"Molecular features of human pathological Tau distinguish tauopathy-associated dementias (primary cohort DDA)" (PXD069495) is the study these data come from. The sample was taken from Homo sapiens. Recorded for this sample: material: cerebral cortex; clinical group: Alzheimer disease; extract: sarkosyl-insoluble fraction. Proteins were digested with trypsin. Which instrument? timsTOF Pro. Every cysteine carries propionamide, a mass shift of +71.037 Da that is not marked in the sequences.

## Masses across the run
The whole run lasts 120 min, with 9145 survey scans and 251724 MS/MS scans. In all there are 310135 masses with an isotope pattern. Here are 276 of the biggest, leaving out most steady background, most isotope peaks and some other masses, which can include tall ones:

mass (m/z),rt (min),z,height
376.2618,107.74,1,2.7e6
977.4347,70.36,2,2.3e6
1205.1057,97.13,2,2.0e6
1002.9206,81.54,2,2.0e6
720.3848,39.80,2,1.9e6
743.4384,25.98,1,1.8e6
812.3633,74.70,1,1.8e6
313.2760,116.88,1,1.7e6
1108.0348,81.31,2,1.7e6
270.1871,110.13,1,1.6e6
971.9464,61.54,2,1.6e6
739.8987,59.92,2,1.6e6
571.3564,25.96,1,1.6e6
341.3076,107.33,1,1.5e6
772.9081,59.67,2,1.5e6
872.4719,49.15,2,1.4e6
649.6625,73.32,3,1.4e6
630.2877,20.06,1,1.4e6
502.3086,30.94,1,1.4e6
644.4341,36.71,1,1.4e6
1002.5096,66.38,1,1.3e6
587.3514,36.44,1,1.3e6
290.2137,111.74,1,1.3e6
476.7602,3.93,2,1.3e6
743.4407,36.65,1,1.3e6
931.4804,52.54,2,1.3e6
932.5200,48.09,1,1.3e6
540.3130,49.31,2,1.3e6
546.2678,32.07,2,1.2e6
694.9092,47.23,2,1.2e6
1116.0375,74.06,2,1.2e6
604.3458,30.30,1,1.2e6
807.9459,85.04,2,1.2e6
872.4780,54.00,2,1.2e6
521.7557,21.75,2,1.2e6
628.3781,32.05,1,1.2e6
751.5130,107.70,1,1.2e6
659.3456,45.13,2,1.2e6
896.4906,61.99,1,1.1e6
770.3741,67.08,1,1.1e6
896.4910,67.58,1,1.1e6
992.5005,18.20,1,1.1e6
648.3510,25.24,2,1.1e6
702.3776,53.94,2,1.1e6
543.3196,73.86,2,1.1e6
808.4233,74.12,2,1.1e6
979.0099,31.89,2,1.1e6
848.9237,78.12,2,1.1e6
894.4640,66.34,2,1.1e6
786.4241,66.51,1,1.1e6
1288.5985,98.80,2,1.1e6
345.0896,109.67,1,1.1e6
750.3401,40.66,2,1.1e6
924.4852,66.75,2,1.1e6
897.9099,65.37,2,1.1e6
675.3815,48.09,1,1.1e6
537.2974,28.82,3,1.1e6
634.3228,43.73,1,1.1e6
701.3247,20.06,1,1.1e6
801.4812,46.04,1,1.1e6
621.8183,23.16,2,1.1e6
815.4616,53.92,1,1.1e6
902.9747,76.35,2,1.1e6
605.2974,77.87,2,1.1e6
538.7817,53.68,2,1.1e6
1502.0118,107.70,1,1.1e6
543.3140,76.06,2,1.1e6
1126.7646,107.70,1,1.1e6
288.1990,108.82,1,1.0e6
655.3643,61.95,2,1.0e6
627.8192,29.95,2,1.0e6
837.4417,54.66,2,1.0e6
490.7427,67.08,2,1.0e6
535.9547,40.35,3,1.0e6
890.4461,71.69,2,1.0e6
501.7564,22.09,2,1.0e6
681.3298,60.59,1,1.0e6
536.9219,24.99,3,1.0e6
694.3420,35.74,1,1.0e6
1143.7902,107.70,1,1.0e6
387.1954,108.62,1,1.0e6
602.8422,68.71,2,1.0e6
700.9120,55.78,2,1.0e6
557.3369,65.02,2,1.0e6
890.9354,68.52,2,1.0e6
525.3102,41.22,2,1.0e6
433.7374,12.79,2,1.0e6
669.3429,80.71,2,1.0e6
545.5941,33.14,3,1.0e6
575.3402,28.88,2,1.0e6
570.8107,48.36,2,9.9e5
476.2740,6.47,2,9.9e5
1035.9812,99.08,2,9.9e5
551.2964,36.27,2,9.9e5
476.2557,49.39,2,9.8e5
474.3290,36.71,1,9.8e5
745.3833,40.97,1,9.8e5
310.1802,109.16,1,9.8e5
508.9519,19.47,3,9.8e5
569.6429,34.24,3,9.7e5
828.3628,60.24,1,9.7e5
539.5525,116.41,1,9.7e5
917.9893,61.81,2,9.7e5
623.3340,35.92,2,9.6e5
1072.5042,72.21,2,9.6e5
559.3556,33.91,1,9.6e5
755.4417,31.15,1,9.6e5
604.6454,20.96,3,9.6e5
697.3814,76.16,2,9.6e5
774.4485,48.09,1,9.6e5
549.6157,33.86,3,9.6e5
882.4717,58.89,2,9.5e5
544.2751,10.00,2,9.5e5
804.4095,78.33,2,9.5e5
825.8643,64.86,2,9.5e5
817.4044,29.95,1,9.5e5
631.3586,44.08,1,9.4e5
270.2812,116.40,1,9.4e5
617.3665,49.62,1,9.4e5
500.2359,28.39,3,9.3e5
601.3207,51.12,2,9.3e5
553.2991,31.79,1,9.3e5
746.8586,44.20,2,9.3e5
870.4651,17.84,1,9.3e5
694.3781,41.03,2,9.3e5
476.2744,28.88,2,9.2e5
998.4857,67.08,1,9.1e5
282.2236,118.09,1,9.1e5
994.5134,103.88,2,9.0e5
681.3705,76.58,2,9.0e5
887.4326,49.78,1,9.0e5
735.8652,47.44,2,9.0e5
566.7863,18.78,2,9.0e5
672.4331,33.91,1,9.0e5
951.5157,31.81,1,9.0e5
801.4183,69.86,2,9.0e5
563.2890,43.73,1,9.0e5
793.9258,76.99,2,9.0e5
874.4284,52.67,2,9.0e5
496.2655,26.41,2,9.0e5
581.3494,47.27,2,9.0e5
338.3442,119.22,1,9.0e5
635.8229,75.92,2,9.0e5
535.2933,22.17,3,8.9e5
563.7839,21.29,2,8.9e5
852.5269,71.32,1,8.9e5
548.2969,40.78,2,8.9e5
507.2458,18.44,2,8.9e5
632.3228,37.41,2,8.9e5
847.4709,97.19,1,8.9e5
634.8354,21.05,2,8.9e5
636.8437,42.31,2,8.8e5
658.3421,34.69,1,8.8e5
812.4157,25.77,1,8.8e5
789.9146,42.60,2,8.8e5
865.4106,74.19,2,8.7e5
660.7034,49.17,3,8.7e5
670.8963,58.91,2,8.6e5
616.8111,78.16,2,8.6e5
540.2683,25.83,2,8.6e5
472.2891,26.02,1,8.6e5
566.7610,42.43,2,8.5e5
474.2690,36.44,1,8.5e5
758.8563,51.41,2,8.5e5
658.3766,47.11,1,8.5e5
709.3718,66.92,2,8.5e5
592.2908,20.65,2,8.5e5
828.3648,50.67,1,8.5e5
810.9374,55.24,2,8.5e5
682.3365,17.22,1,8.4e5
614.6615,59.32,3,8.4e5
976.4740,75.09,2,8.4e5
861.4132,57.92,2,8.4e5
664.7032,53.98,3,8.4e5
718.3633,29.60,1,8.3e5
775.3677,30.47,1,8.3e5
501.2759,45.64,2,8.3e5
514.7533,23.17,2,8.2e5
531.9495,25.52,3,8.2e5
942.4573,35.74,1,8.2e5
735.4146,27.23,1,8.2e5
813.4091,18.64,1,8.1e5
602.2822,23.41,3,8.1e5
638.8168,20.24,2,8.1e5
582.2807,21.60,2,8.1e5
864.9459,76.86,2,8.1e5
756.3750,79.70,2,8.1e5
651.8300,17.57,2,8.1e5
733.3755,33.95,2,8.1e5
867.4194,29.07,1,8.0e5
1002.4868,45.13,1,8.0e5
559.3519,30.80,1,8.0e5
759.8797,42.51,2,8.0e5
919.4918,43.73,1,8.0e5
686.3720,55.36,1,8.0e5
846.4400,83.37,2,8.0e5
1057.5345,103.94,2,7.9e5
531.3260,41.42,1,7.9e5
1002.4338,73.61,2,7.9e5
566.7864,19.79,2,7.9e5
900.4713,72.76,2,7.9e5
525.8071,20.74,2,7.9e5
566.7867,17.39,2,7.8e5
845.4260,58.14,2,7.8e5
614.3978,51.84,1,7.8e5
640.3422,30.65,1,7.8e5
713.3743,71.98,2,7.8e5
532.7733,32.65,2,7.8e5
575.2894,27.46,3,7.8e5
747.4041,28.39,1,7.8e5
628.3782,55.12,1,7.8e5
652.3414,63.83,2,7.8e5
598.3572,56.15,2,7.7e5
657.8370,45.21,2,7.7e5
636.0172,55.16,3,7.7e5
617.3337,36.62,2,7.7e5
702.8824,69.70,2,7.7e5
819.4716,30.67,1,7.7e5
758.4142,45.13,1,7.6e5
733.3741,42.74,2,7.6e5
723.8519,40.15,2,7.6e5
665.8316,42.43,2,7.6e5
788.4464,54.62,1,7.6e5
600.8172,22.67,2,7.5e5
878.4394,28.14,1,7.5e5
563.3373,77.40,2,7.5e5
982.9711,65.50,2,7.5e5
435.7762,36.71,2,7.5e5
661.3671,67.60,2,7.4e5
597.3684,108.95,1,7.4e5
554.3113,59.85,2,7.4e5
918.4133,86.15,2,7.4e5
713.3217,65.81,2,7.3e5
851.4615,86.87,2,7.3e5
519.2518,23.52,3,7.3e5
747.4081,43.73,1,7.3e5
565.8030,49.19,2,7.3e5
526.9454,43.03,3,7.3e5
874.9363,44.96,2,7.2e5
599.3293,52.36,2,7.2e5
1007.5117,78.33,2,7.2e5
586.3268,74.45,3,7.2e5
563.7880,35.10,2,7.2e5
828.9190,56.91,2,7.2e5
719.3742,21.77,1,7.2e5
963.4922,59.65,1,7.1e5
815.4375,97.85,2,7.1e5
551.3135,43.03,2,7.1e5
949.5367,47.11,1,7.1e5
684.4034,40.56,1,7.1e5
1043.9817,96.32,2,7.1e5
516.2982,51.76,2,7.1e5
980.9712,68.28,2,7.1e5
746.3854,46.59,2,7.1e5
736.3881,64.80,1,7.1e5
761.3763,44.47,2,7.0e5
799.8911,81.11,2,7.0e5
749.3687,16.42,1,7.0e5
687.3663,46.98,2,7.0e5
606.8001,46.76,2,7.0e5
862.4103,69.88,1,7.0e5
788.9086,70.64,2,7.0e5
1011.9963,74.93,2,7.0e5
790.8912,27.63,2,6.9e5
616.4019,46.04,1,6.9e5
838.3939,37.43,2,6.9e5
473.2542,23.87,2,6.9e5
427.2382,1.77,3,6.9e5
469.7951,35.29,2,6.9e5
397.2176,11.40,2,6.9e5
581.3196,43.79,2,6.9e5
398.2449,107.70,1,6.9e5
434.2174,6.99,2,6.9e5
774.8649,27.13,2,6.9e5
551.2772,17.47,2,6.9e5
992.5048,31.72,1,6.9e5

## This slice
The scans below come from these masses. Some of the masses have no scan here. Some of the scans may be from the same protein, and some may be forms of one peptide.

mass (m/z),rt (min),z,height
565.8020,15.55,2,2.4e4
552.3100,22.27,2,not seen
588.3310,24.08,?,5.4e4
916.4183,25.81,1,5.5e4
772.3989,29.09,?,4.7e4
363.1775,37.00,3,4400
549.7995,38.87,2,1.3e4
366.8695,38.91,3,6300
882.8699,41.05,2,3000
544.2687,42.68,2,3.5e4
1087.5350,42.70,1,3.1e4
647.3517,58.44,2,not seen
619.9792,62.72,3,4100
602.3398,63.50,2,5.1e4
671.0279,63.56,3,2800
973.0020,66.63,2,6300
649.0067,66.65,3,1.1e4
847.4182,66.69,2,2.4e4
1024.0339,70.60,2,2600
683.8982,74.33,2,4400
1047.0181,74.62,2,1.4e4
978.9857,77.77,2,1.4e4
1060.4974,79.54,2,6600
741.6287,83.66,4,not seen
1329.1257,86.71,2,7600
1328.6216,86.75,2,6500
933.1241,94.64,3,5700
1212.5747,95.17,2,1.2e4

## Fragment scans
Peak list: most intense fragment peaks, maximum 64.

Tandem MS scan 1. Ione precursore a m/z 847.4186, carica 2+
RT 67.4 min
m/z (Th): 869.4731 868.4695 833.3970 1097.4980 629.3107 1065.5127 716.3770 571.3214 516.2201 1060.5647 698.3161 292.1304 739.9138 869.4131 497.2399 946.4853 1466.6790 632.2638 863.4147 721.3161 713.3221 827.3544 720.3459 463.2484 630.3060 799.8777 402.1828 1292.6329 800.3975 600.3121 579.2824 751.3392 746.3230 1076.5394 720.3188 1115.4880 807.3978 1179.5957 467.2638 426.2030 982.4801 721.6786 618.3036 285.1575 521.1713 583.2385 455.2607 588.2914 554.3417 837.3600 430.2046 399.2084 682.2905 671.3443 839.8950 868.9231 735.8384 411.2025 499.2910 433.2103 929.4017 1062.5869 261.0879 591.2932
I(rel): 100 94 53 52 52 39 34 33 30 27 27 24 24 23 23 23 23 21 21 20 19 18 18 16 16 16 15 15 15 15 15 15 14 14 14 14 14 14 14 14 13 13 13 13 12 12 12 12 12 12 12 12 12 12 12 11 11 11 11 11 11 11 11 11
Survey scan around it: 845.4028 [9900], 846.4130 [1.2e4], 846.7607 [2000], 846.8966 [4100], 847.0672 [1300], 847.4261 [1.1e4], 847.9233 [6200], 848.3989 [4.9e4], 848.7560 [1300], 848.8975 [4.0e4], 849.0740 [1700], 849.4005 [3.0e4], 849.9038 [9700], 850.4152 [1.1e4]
Peptide: NICNITTLDEEMVK (highly likely, 90%)
Protein: Sacsin (SACS, Q9NZJ4)
What each peak is: 863.4147 -> y7, 1065.5127 -> y9, 1292.6329 -> y11, 1466.6790 -> y12, 402.1828 -> b3, 516.2201 -> b4, 629.3107 -> b5, 713.3221 -> b6-NH3
Another precursor seems to contribute: SLYQSAGVAPESFEYIEAHGTGTK (3+, m/z 848.08): 463.2484 -> y5, 600.3121 -> y6, 671.3443 -> y7, 1076.5394 -> y10

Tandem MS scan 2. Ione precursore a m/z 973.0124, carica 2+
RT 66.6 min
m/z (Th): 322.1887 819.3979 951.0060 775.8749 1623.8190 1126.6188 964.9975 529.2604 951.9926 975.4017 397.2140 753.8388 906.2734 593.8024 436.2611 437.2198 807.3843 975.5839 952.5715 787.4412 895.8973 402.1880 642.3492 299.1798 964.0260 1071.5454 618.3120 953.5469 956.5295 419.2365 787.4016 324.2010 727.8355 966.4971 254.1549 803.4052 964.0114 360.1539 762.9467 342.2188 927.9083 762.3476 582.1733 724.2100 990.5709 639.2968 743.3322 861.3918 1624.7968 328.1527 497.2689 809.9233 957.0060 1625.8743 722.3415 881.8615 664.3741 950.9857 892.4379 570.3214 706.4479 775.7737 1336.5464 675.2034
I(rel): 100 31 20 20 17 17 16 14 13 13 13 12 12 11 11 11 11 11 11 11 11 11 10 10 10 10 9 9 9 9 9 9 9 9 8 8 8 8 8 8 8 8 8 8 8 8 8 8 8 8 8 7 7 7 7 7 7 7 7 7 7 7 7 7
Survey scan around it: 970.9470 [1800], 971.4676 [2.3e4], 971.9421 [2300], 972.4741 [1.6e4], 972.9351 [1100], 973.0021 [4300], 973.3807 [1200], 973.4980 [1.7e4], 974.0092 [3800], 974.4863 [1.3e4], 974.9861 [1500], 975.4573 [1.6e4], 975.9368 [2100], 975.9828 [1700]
Peptide: ATLENITNLRPVGEDFR (highly likely, 90%)
Protein: CXXC motif containing zinc binding protein (CZIB, Q9NWV4)
What each peak is: 322.1887 -> y2, 437.2198 -> y3, 722.3415 -> y6, 819.3979 -> y7, 529.2604 -> b5, 642.3492 -> b6, 1126.6188 -> b10, 1623.8190 -> b15, 1071.5454 -> y9-NH3, 397.2140 -> b4-H2O, 803.4052 -> b15-H2O^2, 964.0114 -> p-H2O^2

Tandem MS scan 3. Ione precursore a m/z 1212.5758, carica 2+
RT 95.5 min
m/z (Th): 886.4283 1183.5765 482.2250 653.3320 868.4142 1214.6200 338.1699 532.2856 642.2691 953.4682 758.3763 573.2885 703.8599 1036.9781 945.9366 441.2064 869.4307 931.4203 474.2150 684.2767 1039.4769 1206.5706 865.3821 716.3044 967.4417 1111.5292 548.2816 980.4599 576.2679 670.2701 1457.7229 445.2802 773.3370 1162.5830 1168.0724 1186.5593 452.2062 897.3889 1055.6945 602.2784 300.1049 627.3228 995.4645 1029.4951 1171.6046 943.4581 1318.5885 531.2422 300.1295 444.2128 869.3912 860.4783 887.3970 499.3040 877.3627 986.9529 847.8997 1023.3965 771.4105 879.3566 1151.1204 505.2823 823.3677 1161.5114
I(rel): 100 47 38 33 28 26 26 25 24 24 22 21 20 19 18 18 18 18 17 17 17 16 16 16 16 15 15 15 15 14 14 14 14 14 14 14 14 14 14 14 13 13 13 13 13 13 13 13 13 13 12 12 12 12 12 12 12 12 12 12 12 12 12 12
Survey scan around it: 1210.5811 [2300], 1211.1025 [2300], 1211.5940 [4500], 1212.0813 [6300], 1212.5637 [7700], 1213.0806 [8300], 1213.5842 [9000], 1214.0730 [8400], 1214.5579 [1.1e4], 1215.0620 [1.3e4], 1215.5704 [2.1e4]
Peptide: GLEPVDFQPQAGFAAEGVESGTAF (more likely than not, 75%)
Protein: CXXC motif containing zinc binding protein (CZIB, Q9NWV4), if the peptide is right
What each peak is: 338.1699 -> y3, 482.2250 -> y5, 967.4417 -> y10, 758.3763 -> b7, 886.4283 -> b8, 1111.5292 -> b10, 1457.7229 -> b14, 868.4142 -> b8-H2O, 869.3912 -> b8-NH3

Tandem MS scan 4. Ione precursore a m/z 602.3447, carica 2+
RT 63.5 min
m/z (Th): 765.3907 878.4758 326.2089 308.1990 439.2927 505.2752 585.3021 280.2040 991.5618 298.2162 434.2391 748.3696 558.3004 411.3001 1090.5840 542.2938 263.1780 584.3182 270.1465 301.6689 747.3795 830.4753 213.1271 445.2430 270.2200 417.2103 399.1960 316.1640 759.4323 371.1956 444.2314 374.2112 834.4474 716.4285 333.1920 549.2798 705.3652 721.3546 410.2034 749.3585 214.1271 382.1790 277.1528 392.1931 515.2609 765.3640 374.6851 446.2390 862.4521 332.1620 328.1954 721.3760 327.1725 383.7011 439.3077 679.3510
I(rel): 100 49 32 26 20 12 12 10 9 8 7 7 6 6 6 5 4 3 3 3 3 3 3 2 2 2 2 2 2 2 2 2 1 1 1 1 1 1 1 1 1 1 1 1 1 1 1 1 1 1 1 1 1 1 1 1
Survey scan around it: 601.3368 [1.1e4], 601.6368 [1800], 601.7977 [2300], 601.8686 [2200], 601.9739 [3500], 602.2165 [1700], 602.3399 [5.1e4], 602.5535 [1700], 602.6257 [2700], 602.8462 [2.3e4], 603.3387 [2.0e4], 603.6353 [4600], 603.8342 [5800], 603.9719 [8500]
Peptide: (+27.99)-LALIAADYAVR (less likely, 35%)
Protein: Sacsin (SACS, Q9NZJ4), if the peptide is right
What each peak is: 765.3907 -> y7, 878.4758 -> y8, 991.5618 -> y9, 213.1271 -> b2, 326.2089 -> b3, 439.2927 -> b4, 328.1954 -> y3-NH3, 747.3795 -> y7-H2O, 748.3696 -> y7-NH3, 374.6851 -> y7-NH3^2, 308.1990 -> b3-H2O, 298.2162 -> a3, 411.3001 -> a4, 371.1956 -> internal IAAD

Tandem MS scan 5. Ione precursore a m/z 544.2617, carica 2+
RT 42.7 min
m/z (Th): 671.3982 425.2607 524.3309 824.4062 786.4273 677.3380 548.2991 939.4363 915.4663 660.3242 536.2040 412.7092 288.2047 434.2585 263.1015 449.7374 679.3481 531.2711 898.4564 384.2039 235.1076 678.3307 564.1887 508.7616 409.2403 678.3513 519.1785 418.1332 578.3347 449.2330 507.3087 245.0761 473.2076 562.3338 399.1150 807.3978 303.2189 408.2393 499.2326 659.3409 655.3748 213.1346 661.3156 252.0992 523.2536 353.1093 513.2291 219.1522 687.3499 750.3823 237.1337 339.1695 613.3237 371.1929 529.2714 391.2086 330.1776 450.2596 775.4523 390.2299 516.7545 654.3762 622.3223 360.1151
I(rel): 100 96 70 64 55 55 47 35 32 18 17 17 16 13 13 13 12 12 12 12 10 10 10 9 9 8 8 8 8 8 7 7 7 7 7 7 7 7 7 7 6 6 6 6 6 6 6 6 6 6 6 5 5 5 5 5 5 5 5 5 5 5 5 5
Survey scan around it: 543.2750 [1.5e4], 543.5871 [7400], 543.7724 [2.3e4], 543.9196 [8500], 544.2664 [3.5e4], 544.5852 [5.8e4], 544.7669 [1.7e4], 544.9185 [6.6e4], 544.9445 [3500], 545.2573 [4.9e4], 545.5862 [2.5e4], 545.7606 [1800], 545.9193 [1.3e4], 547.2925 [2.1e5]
Peptide: GDEDFVHLR (almost certain, 99%)
Protein: Cystatin-B (CSTB, P04080)
What each peak is: 288.2047 -> y2, 425.2607 -> y3, 524.3309 -> y4, 671.3982 -> y5, 786.4273 -> y6, 915.4663 -> y7, 564.1887 -> b5, 408.2393 -> y3-NH3, 507.3087 -> y4-NH3, 654.3762 -> y5-NH3, 449.2330 -> y7-H2O^2, 399.1150 -> b4-H2O, 235.1076 -> internal DF-CO, 237.1337 -> internal VH, 245.0761 -> internal DE, 263.1015 -> internal DF, 384.2039 -> internal FVH, 499.2326 -> internal DFVH

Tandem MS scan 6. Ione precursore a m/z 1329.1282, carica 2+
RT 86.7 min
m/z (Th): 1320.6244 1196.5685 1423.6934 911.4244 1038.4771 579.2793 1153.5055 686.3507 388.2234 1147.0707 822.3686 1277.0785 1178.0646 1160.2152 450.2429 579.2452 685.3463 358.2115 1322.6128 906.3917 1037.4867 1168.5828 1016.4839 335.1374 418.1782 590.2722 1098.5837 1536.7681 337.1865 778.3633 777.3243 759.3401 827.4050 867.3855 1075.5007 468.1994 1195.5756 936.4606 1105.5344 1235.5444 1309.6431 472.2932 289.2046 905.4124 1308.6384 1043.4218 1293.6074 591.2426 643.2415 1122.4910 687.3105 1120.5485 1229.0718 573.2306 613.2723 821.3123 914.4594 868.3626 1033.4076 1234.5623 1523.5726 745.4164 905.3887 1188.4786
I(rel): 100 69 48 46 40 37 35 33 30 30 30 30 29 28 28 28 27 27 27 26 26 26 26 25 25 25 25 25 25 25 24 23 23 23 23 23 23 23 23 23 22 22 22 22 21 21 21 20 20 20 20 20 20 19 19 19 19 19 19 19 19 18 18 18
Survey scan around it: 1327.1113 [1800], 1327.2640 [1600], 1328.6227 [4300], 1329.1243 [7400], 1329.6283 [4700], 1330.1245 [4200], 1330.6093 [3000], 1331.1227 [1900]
Peptide: CELSSSVQTDIN(+0.98)LPYLTMDSSGPK (less likely, 35%)
Protein: Stress-70 protein, mitochondrial (HSPA9, P38646), if the peptide is right
What each peak is: 388.2234 -> y4, 590.2722 -> y6, 822.3686 -> y8, 1195.5756 -> y11, 1308.6384 -> y12, 1423.6934 -> y13, 1536.7681 -> y14, 591.2426 -> b5, 905.4124 -> b8, 1234.5623 -> b11, 1168.5828 -> y22-H2O^2, 573.2306 -> b5-H2O, 759.3401 -> b7-H2O, 1320.6244 -> p-NH3^2, 1309.6431 -> y12 isotope

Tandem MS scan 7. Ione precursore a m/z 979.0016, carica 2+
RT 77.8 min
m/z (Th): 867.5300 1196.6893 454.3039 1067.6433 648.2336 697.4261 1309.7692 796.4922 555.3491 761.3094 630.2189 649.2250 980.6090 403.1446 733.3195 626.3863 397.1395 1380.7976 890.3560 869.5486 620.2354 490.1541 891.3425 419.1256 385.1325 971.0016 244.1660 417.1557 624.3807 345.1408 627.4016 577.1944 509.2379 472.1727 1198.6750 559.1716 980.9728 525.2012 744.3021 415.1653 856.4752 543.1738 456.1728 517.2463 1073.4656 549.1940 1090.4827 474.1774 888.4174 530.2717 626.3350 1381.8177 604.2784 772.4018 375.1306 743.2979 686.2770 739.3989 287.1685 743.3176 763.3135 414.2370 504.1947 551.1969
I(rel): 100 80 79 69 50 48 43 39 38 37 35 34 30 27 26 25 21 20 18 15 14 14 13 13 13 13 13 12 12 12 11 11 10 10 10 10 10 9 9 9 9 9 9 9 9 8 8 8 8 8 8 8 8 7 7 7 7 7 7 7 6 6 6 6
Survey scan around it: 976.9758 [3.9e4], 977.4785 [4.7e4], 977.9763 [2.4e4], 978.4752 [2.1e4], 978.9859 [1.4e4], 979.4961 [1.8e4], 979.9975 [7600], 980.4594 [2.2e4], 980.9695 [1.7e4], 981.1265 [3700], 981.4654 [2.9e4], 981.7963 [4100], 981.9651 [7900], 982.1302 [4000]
Peptide: GTDECAIESIAVAATPIPK (almost certain, 99%)
Protein: Dipeptidyl peptidase 1 (CTSC, P53634)
What each peak is: 244.1660 -> y2, 454.3039 -> y4, 555.3491 -> y5, 626.3863 -> y6, 697.4261 -> y7, 796.4922 -> y8, 867.5300 -> y9, 980.6090 -> y10, 1067.6433 -> y11, 1196.6893 -> y12, 1309.7692 -> y13, 1380.7976 -> y14, 403.1446 -> b4, 577.1944 -> b5, 648.2336 -> b6, 761.3094 -> b7, 890.3560 -> b8, 1090.4827 -> b10, 385.1325 -> b4-H2O, 559.1716 -> b5-H2O, 630.2189 -> b6-H2O, 743.2979 -> b7-H2O, 549.1940 -> a5, 620.2354 -> a6, 733.3195 -> a7, 375.1306 -> internal ECA, 419.1256 -> internal DEC

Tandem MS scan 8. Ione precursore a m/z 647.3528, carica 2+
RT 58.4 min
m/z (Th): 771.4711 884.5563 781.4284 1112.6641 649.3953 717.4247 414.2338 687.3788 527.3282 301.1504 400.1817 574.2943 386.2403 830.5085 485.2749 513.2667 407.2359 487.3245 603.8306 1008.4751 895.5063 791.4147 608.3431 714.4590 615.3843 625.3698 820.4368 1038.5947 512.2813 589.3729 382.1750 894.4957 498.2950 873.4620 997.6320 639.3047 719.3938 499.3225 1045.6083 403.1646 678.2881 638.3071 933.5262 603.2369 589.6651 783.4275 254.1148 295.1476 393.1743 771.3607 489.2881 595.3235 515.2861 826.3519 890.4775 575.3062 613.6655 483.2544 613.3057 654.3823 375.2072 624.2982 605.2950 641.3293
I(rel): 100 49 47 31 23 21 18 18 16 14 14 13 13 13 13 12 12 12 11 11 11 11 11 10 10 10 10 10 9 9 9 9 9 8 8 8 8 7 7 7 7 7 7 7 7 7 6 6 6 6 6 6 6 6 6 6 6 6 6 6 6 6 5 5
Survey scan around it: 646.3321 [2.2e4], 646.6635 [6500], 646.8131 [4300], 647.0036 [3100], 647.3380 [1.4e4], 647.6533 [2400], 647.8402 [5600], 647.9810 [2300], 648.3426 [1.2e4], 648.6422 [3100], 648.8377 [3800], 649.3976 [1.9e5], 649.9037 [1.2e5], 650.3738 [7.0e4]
Peptide: SPSQIGAFVLM(+15.99)K (more likely than not, 65%)
Protein: Stress-70 protein, mitochondrial (HSPA9, P38646), if the peptide is right
What each peak is: 407.2359 -> y3, 781.4284 -> y7, 603.8306 -> y11^2, 400.1817 -> b4, 513.2667 -> b5, 641.3293 -> b7, 589.3729 -> y5-CH4SO, 717.4247 -> y7-CH4SO, 830.5085 -> y8-CH4SO, 1045.6083 -> y10-CH4SO, 595.3235 -> y11-NH3^2, 254.1148 -> b3-H2O, 382.1750 -> b4-H2O, 624.2982 -> b7-NH3, 771.3607 -> b8-NH3, 485.2749 -> a5

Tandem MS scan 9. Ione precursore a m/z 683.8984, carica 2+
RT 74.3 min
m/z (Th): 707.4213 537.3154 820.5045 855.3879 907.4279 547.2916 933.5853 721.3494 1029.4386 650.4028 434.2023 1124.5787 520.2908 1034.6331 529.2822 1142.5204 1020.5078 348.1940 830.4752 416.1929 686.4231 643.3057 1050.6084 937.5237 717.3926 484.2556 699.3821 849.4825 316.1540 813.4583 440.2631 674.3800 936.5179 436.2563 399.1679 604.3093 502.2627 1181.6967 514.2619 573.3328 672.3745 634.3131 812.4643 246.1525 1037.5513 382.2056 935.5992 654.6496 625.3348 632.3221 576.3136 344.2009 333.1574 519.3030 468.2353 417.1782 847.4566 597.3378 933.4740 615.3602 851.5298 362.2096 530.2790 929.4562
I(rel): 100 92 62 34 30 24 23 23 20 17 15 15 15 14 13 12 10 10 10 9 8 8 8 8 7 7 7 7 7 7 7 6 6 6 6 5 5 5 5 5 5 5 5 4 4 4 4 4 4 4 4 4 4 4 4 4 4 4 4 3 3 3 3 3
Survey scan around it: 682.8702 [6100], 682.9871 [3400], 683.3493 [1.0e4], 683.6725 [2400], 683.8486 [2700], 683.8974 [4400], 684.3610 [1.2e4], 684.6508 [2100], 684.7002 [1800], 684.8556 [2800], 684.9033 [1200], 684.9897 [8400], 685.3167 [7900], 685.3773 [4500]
Peptide: GQFTLIGIPPAPR (almost certain, 99%)
Protein: Stress-70 protein, mitochondrial (HSPA9, P38646)
What each peak is: 440.2631 -> y4, 537.3154 -> y5, 650.4028 -> y6, 707.4213 -> y7, 820.5045 -> y8, 933.5853 -> y9, 1034.6331 -> y10, 1181.6967 -> y11, 333.1574 -> b3, 434.2023 -> b4, 547.2916 -> b5, 717.3926 -> b7, 830.4752 -> b8, 520.2908 -> y5-NH3, 416.1929 -> b4-H2O, 417.1782 -> b4-NH3, 529.2822 -> b5-H2O, 699.3821 -> b7-H2O, 812.4643 -> b8-H2O, 813.4583 -> b8-NH3, 362.2096 -> internal FTL

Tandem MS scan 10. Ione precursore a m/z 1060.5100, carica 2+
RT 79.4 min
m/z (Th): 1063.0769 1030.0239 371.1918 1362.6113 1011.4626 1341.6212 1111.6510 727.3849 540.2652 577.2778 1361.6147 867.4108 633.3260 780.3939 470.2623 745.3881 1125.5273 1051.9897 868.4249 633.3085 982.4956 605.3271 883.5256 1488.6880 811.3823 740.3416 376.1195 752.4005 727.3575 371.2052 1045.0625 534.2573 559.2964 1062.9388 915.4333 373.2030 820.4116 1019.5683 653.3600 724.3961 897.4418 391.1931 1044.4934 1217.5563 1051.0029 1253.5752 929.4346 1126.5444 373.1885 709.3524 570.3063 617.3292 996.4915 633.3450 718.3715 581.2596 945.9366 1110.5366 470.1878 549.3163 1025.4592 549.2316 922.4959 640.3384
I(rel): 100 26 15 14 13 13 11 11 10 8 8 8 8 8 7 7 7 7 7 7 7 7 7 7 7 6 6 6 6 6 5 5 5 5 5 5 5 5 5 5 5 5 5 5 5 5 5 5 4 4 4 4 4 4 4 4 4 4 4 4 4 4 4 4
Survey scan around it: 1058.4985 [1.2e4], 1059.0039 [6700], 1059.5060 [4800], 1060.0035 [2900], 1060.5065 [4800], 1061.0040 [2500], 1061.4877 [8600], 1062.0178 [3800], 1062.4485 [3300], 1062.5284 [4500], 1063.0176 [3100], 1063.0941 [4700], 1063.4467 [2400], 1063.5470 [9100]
Peptide: LEQVYFSELDENLEYTK (almost certain, 99%)
Protein: Sacsin (SACS, Q9NZJ4)
What each peak is: 540.2652 -> y4, 653.3600 -> y5, 1011.4626 -> y8, 1253.5752 -> y10, 371.1918 -> b3, 470.2623 -> b4, 633.3260 -> b5, 780.3939 -> b6, 867.4108 -> b7, 605.3271 -> a5, 752.4005 -> a6, 1051.9897 -> p-NH3^2

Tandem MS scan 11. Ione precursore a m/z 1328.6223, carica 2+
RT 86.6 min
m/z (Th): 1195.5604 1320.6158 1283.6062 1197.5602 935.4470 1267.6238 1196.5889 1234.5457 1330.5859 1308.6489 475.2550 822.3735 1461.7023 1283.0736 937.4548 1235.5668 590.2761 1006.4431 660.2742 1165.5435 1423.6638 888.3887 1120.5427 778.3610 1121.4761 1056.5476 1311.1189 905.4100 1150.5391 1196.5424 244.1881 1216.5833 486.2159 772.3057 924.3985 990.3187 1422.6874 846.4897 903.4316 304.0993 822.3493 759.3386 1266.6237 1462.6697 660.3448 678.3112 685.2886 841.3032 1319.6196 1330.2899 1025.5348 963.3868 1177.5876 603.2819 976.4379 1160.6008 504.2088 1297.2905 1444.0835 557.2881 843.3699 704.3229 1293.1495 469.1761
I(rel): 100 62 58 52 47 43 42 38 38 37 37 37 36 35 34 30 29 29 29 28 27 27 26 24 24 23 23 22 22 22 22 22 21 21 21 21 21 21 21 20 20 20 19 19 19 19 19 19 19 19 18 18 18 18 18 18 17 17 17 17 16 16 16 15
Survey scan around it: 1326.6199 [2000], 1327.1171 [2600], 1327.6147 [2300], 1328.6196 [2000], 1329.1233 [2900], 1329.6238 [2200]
Peptide: CELSSSVQTDINLPYLTMDSSGPK (almost certain, 99%)
Protein: Stress-70 protein, mitochondrial (HSPA9, P38646)
What each peak is: 475.2550 -> y5, 590.2761 -> y6, 822.3735 -> y8, 935.4470 -> y9, 1195.5604 -> y11, 1308.6489 -> y12, 1422.6874 -> y13, 1120.5427 -> y21^2, 304.0993 -> b2, 504.2088 -> b4, 905.4100 -> b8, 1006.4431 -> b9, 1121.4761 -> b10, 1234.5457 -> b11, 1461.7023 -> b13, 660.2742 -> b6-H2O, 759.3386 -> b7-H2O, 888.3887 -> b8-NH3, 1330.5859 -> b12-H2O, 1319.6196 -> p-H2O^2

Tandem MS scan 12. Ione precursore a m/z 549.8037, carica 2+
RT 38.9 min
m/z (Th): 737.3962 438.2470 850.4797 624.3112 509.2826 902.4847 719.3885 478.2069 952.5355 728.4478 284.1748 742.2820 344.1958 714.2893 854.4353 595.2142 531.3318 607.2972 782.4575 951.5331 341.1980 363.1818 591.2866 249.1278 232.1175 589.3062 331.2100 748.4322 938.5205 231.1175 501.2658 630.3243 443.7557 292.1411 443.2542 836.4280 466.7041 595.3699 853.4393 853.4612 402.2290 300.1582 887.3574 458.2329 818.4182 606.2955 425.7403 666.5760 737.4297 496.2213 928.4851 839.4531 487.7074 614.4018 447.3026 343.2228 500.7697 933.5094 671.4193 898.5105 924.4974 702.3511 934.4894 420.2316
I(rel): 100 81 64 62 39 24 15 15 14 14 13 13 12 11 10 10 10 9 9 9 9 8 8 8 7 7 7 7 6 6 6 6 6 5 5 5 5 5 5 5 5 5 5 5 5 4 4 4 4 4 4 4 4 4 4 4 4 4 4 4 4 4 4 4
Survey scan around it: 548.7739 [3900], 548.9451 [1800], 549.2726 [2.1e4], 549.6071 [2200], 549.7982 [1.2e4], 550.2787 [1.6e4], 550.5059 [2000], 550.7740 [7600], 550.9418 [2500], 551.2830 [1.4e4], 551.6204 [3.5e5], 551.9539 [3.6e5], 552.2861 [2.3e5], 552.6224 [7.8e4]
Peptide: FTILDAPGHK (almost certain, 99%)
Protein: Eukaryotic peptide chain release factor GTP-binding subunit ERF3A (GSPT1, P15170) (or a close relative)
What each peak is: 284.1748 -> y2, 341.1980 -> y3, 438.2470 -> y4, 509.2826 -> y5, 624.3112 -> y6, 737.3962 -> y7, 850.4797 -> y8, 425.7403 -> y8^2, 951.5331 -> y9, 249.1278 -> b2, 606.2955 -> y6-H2O, 719.3885 -> y7-H2O, 933.5094 -> y9-H2O, 344.1958 -> b3-H2O, 934.4894 -> b9-H2O, 292.1411 -> internal PGH, 300.1582 -> internal LDA, 443.2542 -> internal TILD

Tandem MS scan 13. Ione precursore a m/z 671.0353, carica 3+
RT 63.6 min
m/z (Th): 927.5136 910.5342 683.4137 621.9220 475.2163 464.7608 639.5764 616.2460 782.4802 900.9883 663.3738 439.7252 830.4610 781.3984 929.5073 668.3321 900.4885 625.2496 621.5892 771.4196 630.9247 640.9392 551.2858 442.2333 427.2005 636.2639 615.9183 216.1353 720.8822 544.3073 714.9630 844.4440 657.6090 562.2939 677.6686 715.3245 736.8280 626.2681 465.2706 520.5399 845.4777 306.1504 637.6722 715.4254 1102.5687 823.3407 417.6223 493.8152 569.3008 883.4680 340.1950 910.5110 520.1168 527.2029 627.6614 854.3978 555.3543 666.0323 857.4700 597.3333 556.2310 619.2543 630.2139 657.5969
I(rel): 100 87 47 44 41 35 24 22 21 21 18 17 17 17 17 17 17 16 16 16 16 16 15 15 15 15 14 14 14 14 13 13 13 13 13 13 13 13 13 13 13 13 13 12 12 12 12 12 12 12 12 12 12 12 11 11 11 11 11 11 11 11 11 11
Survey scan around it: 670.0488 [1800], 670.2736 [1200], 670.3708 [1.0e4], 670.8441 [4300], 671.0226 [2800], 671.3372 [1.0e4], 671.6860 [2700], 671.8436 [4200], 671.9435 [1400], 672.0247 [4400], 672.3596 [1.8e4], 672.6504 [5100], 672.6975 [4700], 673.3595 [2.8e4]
Peptide: KIEALQVGACPDQDVLLK (highly likely, 90%)
Protein: Sacsin (SACS, Q9NZJ4)
What each peak is: 715.4254 -> y6, 830.4610 -> y7, 927.5136 -> y8, 551.2858 -> y9^2, 555.3543 -> b5, 683.4137 -> b6, 782.4802 -> b7, 910.5342 -> b9, 442.2333 -> internal EALQ

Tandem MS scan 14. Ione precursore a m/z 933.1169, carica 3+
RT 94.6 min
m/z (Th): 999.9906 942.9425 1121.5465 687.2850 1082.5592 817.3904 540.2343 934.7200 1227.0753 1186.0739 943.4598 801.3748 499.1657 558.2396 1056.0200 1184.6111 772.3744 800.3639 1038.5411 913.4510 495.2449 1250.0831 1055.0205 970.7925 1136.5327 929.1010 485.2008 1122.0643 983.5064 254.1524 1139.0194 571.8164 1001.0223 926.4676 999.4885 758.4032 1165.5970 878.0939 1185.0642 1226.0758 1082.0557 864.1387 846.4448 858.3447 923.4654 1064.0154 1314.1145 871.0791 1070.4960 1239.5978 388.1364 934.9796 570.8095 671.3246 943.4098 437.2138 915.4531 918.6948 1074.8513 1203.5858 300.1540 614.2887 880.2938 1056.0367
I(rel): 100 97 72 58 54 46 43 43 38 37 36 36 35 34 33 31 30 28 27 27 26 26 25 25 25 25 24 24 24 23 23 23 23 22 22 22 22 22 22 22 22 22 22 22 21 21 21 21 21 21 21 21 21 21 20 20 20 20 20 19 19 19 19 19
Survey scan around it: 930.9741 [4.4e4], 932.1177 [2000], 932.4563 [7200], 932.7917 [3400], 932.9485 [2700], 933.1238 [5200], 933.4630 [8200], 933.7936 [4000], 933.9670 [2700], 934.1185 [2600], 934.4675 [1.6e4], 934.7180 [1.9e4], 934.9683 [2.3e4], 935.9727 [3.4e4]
Peptide: GIEEEEILPGFILCDPNNLCHSGR (highly likely, 90%)
Protein: Eukaryotic peptide chain release factor GTP-binding subunit ERF3A (GSPT1, P15170)
What each peak is: 942.9425 -> y16^2, 999.4885 -> y17^2, 1056.0367 -> y18^2, 1185.0642 -> y20^2, 1314.1145 -> y22^2, 300.1540 -> b3, 558.2396 -> b5, 687.2850 -> b6, 800.3639 -> b7, 913.4510 -> b8, 540.2343 -> b5-H2O, 772.3744 -> a7, 388.1364 -> internal EEE

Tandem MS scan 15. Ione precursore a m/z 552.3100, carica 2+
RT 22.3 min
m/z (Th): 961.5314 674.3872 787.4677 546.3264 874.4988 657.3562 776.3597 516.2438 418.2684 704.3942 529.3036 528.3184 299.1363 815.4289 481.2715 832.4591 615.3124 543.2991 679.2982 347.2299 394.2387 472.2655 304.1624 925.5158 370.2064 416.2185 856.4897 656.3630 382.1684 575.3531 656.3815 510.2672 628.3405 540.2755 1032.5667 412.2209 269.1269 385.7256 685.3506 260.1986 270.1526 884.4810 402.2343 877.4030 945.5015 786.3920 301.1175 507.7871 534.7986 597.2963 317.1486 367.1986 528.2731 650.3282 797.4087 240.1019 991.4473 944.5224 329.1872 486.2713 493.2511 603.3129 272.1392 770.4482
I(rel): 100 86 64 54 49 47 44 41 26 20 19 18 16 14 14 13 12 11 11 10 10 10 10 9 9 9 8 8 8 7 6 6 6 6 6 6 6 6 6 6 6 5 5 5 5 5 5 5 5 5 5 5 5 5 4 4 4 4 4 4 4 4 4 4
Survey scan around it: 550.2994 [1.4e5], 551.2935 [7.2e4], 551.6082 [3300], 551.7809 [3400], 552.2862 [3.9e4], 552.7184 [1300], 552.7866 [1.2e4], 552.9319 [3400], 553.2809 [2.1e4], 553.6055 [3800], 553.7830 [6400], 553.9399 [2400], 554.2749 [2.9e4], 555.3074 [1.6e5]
Peptide: AASSLQQASLK (almost certain, 99%)
Protein: Stress-70 protein, mitochondrial (HSPA9, P38646)
What each peak is: 260.1986 -> y2, 347.2299 -> y3, 418.2684 -> y4, 546.3264 -> y5, 674.3872 -> y6, 787.4677 -> y7, 394.2387 -> y7^2, 874.4988 -> y8, 961.5314 -> y9, 481.2715 -> y9^2, 1032.5667 -> y10, 317.1486 -> b4, 528.3184 -> y5-H2O, 529.3036 -> y5-NH3, 656.3815 -> y6-H2O, 657.3562 -> y6-NH3, 329.1872 -> y6-NH3^2, 770.4482 -> y7-NH3, 385.7256 -> y7-NH3^2, 856.4897 -> y8-H2O, 944.5224 -> y9-NH3, 472.2655 -> y9-H2O^2, 507.7871 -> y10-H2O^2, 299.1363 -> b4-H2O, 412.2209 -> b5-H2O, 540.2755 -> b6-H2O, 543.2991 -> p-H2O^2, 416.2185 -> internal SSLQ

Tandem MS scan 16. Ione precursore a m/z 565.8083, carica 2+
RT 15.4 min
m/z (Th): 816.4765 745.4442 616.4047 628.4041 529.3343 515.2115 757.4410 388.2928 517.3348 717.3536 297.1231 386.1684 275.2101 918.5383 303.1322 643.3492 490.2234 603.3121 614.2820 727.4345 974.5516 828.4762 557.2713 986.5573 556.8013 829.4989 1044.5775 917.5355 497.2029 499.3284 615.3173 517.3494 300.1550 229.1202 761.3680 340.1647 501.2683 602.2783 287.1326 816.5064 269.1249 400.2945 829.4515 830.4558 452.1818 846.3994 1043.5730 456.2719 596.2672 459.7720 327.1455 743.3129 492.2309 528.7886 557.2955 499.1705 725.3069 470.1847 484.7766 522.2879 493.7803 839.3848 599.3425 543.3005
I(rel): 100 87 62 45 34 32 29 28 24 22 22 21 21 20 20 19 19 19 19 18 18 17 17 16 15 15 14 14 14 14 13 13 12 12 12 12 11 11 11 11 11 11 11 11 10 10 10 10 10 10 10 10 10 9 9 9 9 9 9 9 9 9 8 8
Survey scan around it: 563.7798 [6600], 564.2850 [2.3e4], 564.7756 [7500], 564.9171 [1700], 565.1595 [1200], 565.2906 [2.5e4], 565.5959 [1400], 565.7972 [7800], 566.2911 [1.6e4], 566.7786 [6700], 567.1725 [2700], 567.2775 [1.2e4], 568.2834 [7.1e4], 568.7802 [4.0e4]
Peptide: QEQELDIKK (highly likely, 90%)
Protein: SH2/SH3 adapter protein NCK1 (NCK1, P16333)
What each peak is: 275.2101 -> y2, 388.2928 -> y3, 616.4047 -> y5, 745.4442 -> y6, 386.1684 -> b3, 515.2115 -> b4, 727.4345 -> y6-H2O, 497.2029 -> b4-H2O, 725.3069 -> b6-H2O, 839.3848 -> b7-NH3, 556.8013 -> p-H2O^2, 557.2955 -> p-NH3^2

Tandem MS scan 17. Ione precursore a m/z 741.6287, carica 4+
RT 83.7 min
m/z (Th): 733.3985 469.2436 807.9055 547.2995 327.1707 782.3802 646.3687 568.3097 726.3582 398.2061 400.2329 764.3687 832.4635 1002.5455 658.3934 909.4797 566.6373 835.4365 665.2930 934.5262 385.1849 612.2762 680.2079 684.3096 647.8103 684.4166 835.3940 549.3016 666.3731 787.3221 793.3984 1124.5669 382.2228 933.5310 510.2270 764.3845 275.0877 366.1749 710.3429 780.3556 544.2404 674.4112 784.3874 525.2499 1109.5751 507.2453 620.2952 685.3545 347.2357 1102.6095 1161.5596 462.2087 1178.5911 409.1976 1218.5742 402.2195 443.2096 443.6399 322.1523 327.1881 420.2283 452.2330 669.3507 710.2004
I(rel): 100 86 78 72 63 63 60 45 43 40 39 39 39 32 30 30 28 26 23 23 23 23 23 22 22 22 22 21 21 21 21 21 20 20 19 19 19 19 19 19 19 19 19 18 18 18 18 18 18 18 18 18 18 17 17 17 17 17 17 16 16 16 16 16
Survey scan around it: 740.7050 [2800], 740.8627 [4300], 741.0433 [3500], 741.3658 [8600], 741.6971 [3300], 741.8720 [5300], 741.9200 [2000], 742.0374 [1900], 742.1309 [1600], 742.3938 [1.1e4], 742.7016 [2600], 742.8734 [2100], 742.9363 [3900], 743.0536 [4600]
Peptide: (+42.01)-AAAAAAVGPGAGGAGSAVPGGAGPCATVSVFPGAR (highly likely, 90%)
Protein: Histone-arginine methyltransferase CARM1 (CARM1, Q86X55)
What each peak is: 400.2329 -> y4, 547.2995 -> y5, 646.3687 -> y6, 733.3985 -> y7, 832.4635 -> y8, 933.5310 -> y9, 1178.5911 -> y11, 807.9055 -> y17^2, 327.1707 -> b4, 398.2061 -> b5, 469.2436 -> b6, 568.3097 -> b7, 382.2228 -> y4-H2O, 1161.5596 -> b16-H2O, 934.5262 -> y9 isotope

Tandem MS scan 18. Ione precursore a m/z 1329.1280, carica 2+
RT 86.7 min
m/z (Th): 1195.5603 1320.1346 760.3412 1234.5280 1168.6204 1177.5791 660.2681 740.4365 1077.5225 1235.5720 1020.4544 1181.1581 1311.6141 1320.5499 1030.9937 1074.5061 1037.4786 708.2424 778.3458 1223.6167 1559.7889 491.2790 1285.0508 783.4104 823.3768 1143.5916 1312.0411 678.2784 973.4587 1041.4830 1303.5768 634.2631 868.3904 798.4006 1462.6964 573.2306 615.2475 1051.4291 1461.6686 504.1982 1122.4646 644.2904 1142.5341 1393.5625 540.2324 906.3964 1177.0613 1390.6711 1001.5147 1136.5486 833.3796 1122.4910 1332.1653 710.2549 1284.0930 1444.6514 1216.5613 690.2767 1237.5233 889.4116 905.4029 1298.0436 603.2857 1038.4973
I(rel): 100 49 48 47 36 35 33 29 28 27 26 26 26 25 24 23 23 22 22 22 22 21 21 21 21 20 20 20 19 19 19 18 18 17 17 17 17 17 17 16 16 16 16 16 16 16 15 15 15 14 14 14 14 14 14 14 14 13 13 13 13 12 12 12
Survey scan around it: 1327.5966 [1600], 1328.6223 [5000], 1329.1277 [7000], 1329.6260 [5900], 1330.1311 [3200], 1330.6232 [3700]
Peptide: CELSSSVQ(+0.98)TDINLPYLTMDSSGPK (about even, 45%); else CELSSSVQTDIN(+0.98)LPYLTMDSSGPK (less likely, 15%)
Too few site-determining ions to place the modification firmly.
Protein: Stress-70 protein, mitochondrial (HSPA9, P38646), if the peptide is right
What each peak is under the best match: 1195.5603 -> y11, 1077.5225 -> y20^2, 1177.5791 -> y22^2, 678.2784 -> b6, 906.3964 -> b8, 1122.4646 -> b10, 573.2306 -> b5-H2O, 660.2681 -> b6-H2O

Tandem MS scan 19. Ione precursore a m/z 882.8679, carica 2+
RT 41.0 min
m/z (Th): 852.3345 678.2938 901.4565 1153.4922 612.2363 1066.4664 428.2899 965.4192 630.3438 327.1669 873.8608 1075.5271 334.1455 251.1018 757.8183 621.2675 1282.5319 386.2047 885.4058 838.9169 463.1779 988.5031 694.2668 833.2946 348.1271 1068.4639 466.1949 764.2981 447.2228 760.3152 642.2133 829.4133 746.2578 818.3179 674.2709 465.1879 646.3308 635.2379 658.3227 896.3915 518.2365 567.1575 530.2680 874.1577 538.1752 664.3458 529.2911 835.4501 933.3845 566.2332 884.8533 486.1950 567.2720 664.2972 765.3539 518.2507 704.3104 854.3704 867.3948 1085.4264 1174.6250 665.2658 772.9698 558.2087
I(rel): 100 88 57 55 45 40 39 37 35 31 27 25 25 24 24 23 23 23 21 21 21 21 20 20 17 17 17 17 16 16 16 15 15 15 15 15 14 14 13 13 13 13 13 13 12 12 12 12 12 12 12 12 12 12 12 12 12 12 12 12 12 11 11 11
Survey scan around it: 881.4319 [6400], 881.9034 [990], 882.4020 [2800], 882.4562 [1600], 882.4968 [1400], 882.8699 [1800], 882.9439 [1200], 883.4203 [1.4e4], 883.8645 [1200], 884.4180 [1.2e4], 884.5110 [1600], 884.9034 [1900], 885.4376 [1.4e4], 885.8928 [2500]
Peptide: SYTMESTLCGCDQGK (almost certain, 99%)
Protein: Cytosolic carboxypeptidase 1 (AGTPBP1, Q9UPW5)
What each peak is: 447.2228 -> y4, 621.2675 -> y5, 678.2938 -> y6, 852.3345 -> y7, 965.4192 -> y8, 1066.4664 -> y9, 1153.4922 -> y10, 1282.5319 -> y11, 757.8183 -> y13^2, 251.1018 -> b2, 612.2363 -> b5, 334.1455 -> b3-H2O, 465.1879 -> b4-H2O, 873.8608 -> p-H2O^2

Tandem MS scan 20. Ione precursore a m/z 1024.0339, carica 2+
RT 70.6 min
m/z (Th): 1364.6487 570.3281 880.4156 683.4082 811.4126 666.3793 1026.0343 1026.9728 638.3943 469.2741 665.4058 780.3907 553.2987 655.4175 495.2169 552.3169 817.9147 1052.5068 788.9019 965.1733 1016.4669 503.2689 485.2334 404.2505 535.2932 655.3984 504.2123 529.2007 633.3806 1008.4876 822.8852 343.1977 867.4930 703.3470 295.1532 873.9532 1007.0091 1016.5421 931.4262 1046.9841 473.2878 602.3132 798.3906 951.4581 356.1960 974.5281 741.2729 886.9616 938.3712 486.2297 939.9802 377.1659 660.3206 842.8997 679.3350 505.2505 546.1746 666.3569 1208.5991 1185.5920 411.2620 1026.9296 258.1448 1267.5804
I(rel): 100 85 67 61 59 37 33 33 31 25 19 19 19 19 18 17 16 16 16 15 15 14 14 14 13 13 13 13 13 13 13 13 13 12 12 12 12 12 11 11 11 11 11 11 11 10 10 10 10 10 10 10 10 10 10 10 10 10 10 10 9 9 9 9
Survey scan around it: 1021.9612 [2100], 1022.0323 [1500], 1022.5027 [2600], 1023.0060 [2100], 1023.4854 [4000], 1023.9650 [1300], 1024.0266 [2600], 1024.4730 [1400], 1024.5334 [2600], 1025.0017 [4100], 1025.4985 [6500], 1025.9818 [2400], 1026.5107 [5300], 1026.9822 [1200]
Peptide: ITLQNIPSQTAPGFTAEMK (highly likely, 90%)
Protein: Cytosolic carboxypeptidase 1 (AGTPBP1, Q9UPW5)
What each peak is: 880.4156 -> y8, 951.4581 -> y9, 1052.5068 -> y10, 1364.6487 -> y13, 570.3281 -> b5, 683.4082 -> b6, 867.4930 -> b8, 552.3169 -> b5-H2O, 553.2987 -> b5-NH3, 666.3793 -> b6-NH3, 655.4175 -> a6, 343.1977 -> internal TLQ, 469.2741 -> internal LQNI, 485.2334 -> internal PSQTA

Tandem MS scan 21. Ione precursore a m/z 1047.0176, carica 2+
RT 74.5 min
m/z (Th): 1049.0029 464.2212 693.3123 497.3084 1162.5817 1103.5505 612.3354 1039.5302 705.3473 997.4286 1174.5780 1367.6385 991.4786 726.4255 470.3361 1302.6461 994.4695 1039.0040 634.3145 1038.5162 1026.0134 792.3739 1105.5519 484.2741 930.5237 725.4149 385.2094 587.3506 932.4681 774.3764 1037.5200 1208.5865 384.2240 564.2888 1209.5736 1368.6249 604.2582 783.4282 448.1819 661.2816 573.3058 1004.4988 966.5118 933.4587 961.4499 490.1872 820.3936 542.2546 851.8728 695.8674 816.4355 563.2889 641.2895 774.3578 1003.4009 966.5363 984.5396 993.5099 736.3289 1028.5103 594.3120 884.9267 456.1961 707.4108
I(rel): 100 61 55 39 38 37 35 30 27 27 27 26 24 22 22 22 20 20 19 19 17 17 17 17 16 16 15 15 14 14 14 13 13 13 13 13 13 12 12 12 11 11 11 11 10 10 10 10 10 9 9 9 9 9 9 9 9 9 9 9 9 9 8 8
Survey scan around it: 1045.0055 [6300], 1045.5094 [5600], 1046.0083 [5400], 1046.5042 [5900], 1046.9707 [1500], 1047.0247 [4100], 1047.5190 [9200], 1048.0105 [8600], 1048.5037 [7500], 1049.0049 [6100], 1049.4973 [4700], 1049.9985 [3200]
Peptide: GAVVGIDLGTTN(+0.98)SCVAVMEGK (about even, 60%); else GAVVGIDLGTTNSCVAVMEGK as its M+1 isotope (less likely, 30%)
A deamidated peptide is hard to tell from a heavier isotope of the unmodified one.
Protein: Stress-70 protein, mitochondrial (HSPA9, P38646)
What each peak is under the best match: 464.2212 -> y4, 563.2889 -> y5, 634.3145 -> y6, 994.4695 -> y9, 1368.6249 -> y13, 933.4587 -> y18^2, 384.2240 -> b5, 497.3084 -> b6, 612.3354 -> b7, 725.4149 -> b8, 984.5396 -> b11, 707.4108 -> b8-H2O, 966.5363 -> b11-H2O, 1038.5162 -> p-NH3^2, 385.2094 -> internal VGID

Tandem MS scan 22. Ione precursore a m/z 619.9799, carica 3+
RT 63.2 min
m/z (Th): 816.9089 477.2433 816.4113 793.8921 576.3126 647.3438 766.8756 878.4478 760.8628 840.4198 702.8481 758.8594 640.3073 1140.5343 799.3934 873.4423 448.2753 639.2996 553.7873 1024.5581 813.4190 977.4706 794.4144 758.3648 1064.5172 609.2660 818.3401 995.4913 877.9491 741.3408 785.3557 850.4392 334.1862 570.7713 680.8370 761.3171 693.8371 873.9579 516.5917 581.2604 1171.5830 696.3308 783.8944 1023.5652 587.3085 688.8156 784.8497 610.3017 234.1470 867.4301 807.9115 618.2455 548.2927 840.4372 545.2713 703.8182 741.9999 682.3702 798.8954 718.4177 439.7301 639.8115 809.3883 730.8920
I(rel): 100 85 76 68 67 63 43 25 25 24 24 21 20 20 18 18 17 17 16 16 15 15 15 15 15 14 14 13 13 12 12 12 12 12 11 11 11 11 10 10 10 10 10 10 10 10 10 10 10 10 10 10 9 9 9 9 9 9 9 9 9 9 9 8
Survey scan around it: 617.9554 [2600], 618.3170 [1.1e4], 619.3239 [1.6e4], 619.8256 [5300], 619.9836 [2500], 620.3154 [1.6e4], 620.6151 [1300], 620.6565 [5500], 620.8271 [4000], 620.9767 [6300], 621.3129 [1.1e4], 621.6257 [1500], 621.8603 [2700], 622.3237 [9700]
Peptide: TGLPVHIN(+0.98)GCFAVTSNR (highly likely, 85%)
Protein: Sacsin (SACS, Q9NZJ4)
What each peak is: 477.2433 -> y4, 576.3126 -> y5, 647.3438 -> y6, 794.4144 -> y7, 793.8921 -> y14^2, 850.4392 -> y15^2, 718.4177 -> b7, 1064.5172 -> b10, 816.4113 -> b8-NH3, 873.4423 -> b9-NH3, 334.1862 -> internal PVH

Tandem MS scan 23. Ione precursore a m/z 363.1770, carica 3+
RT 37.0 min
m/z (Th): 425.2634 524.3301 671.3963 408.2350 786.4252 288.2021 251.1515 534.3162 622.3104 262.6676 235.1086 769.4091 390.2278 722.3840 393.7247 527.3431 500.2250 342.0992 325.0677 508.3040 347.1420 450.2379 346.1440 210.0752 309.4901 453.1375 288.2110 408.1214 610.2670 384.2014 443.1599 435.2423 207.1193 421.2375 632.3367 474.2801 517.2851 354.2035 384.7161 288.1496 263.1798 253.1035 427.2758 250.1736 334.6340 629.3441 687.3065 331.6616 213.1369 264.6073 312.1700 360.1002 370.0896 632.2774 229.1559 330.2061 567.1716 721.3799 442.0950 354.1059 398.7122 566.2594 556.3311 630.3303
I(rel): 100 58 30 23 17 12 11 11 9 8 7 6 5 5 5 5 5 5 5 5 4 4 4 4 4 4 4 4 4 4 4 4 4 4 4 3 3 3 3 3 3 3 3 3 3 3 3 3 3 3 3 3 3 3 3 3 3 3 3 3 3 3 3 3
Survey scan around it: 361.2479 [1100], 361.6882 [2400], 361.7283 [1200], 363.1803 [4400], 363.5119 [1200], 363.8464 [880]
The same neutral mass as scan 5, in a different charge state, but 6 min earlier. Recurring here: scan 5's y2, y3, y4, y5 and y6.
Peptide: GDEDFVHLR (almost certain, 99%)
Protein: Cystatin-B (CSTB, P04080)
What each peak is: 288.2021 -> y2, 425.2634 -> y3, 213.1369 -> y3^2, 524.3301 -> y4, 262.6676 -> y4^2, 671.3963 -> y5, 786.4252 -> y6, 408.2350 -> y3-NH3, 769.4091 -> y6-NH3, 384.7161 -> y6-H2O^2, 251.1515 -> internal HL, 384.2014 -> internal FVH

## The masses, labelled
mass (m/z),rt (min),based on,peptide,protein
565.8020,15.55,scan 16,QEQELDIKK,NCK1
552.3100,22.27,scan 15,AASSLQQASLK,HSPA9
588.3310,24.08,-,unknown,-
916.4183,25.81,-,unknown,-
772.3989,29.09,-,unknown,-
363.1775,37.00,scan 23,GDEDFVHLR,CSTB
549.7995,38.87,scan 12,FTILDAPGHK,GSPT1 (or a close relative)
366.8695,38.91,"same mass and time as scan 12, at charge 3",FTILDAPGHK,GSPT1 (or a close relative)
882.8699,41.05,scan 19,SYTMESTLCGCDQGK,AGTPBP1
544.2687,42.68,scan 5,GDEDFVHLR,CSTB
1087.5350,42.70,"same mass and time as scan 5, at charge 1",GDEDFVHLR,CSTB
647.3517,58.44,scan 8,SPSQIGAFVLM(+15.99)K (uncertain),"HSPA9, if the peptide is right"
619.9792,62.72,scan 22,TGLPVHIN(+0.98)GCFAVTSNR,SACS
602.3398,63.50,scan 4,(+27.99)-LALIAADYAVR (only a guess),"SACS, if the peptide is right"
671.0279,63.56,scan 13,KIEALQVGACPDQDVLLK,SACS
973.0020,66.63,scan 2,ATLENITNLRPVGEDFR,CZIB
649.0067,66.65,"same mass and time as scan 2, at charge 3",ATLENITNLRPVGEDFR,CZIB
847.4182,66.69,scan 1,NICNITTLDEEMVK,SACS
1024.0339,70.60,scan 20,ITLQNIPSQTAPGFTAEMK,AGTPBP1
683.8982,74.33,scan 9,GQFTLIGIPPAPR,HSPA9
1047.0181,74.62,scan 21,GAVVGIDLGTTN(+0.98)SCVAVMEGK (uncertain),HSPA9
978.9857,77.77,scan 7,GTDECAIESIAVAATPIPK,CTSC
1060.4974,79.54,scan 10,LEQVYFSELDENLEYTK,SACS
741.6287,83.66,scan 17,(+42.01)-AAAAAAVGPGAGGAGSAVPGGAGPCATVSVFPGAR,CARM1
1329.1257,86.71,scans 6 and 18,CELSSSVQ(+0.98)TDINLPYLTMDSSGPK (only a guess),"HSPA9, if the peptide is right"
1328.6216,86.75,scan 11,CELSSSVQTDINLPYLTMDSSGPK,HSPA9
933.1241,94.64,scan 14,GIEEEEILPGFILCDPNNLCHSGR,GSPT1
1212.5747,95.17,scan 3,GLEPVDFQPQAGFAAEGVESGTAF (uncertain),"CZIB, if the peptide is right"

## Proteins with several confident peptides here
- Scans 1, 10, 13 and 22: 4 peptides of Sacsin (SACS, Q9NZJ4). These scans cover residues 572-588, 1109-1126, 1880-1896 and 3754-3767 of its 4579 residues. Scan 4 may belong here too.
- Scans 9, 11, 15 and 21: 4 peptides of Stress-70 protein, mitochondrial (HSPA9, P38646). These scans cover residues 53-73, 317-340, 501-513 and 636-646 of its 679 residues. Scans 6, 8 and 18 may belong here too.
- Scans 12 and 14: 2 peptides of Eukaryotic peptide chain release factor GTP-binding subunit ERF3A (GSPT1, P15170). These scans cover residues 154-163 and 368-391 of its 499 residues. 1 of the peptides could also come from a close relative.
- Scans 19 and 20: 2 peptides of Cytosolic carboxypeptidase 1 (AGTPBP1, Q9UPW5). These scans cover residues 537-555 and 1098-1112 of its 1226 residues.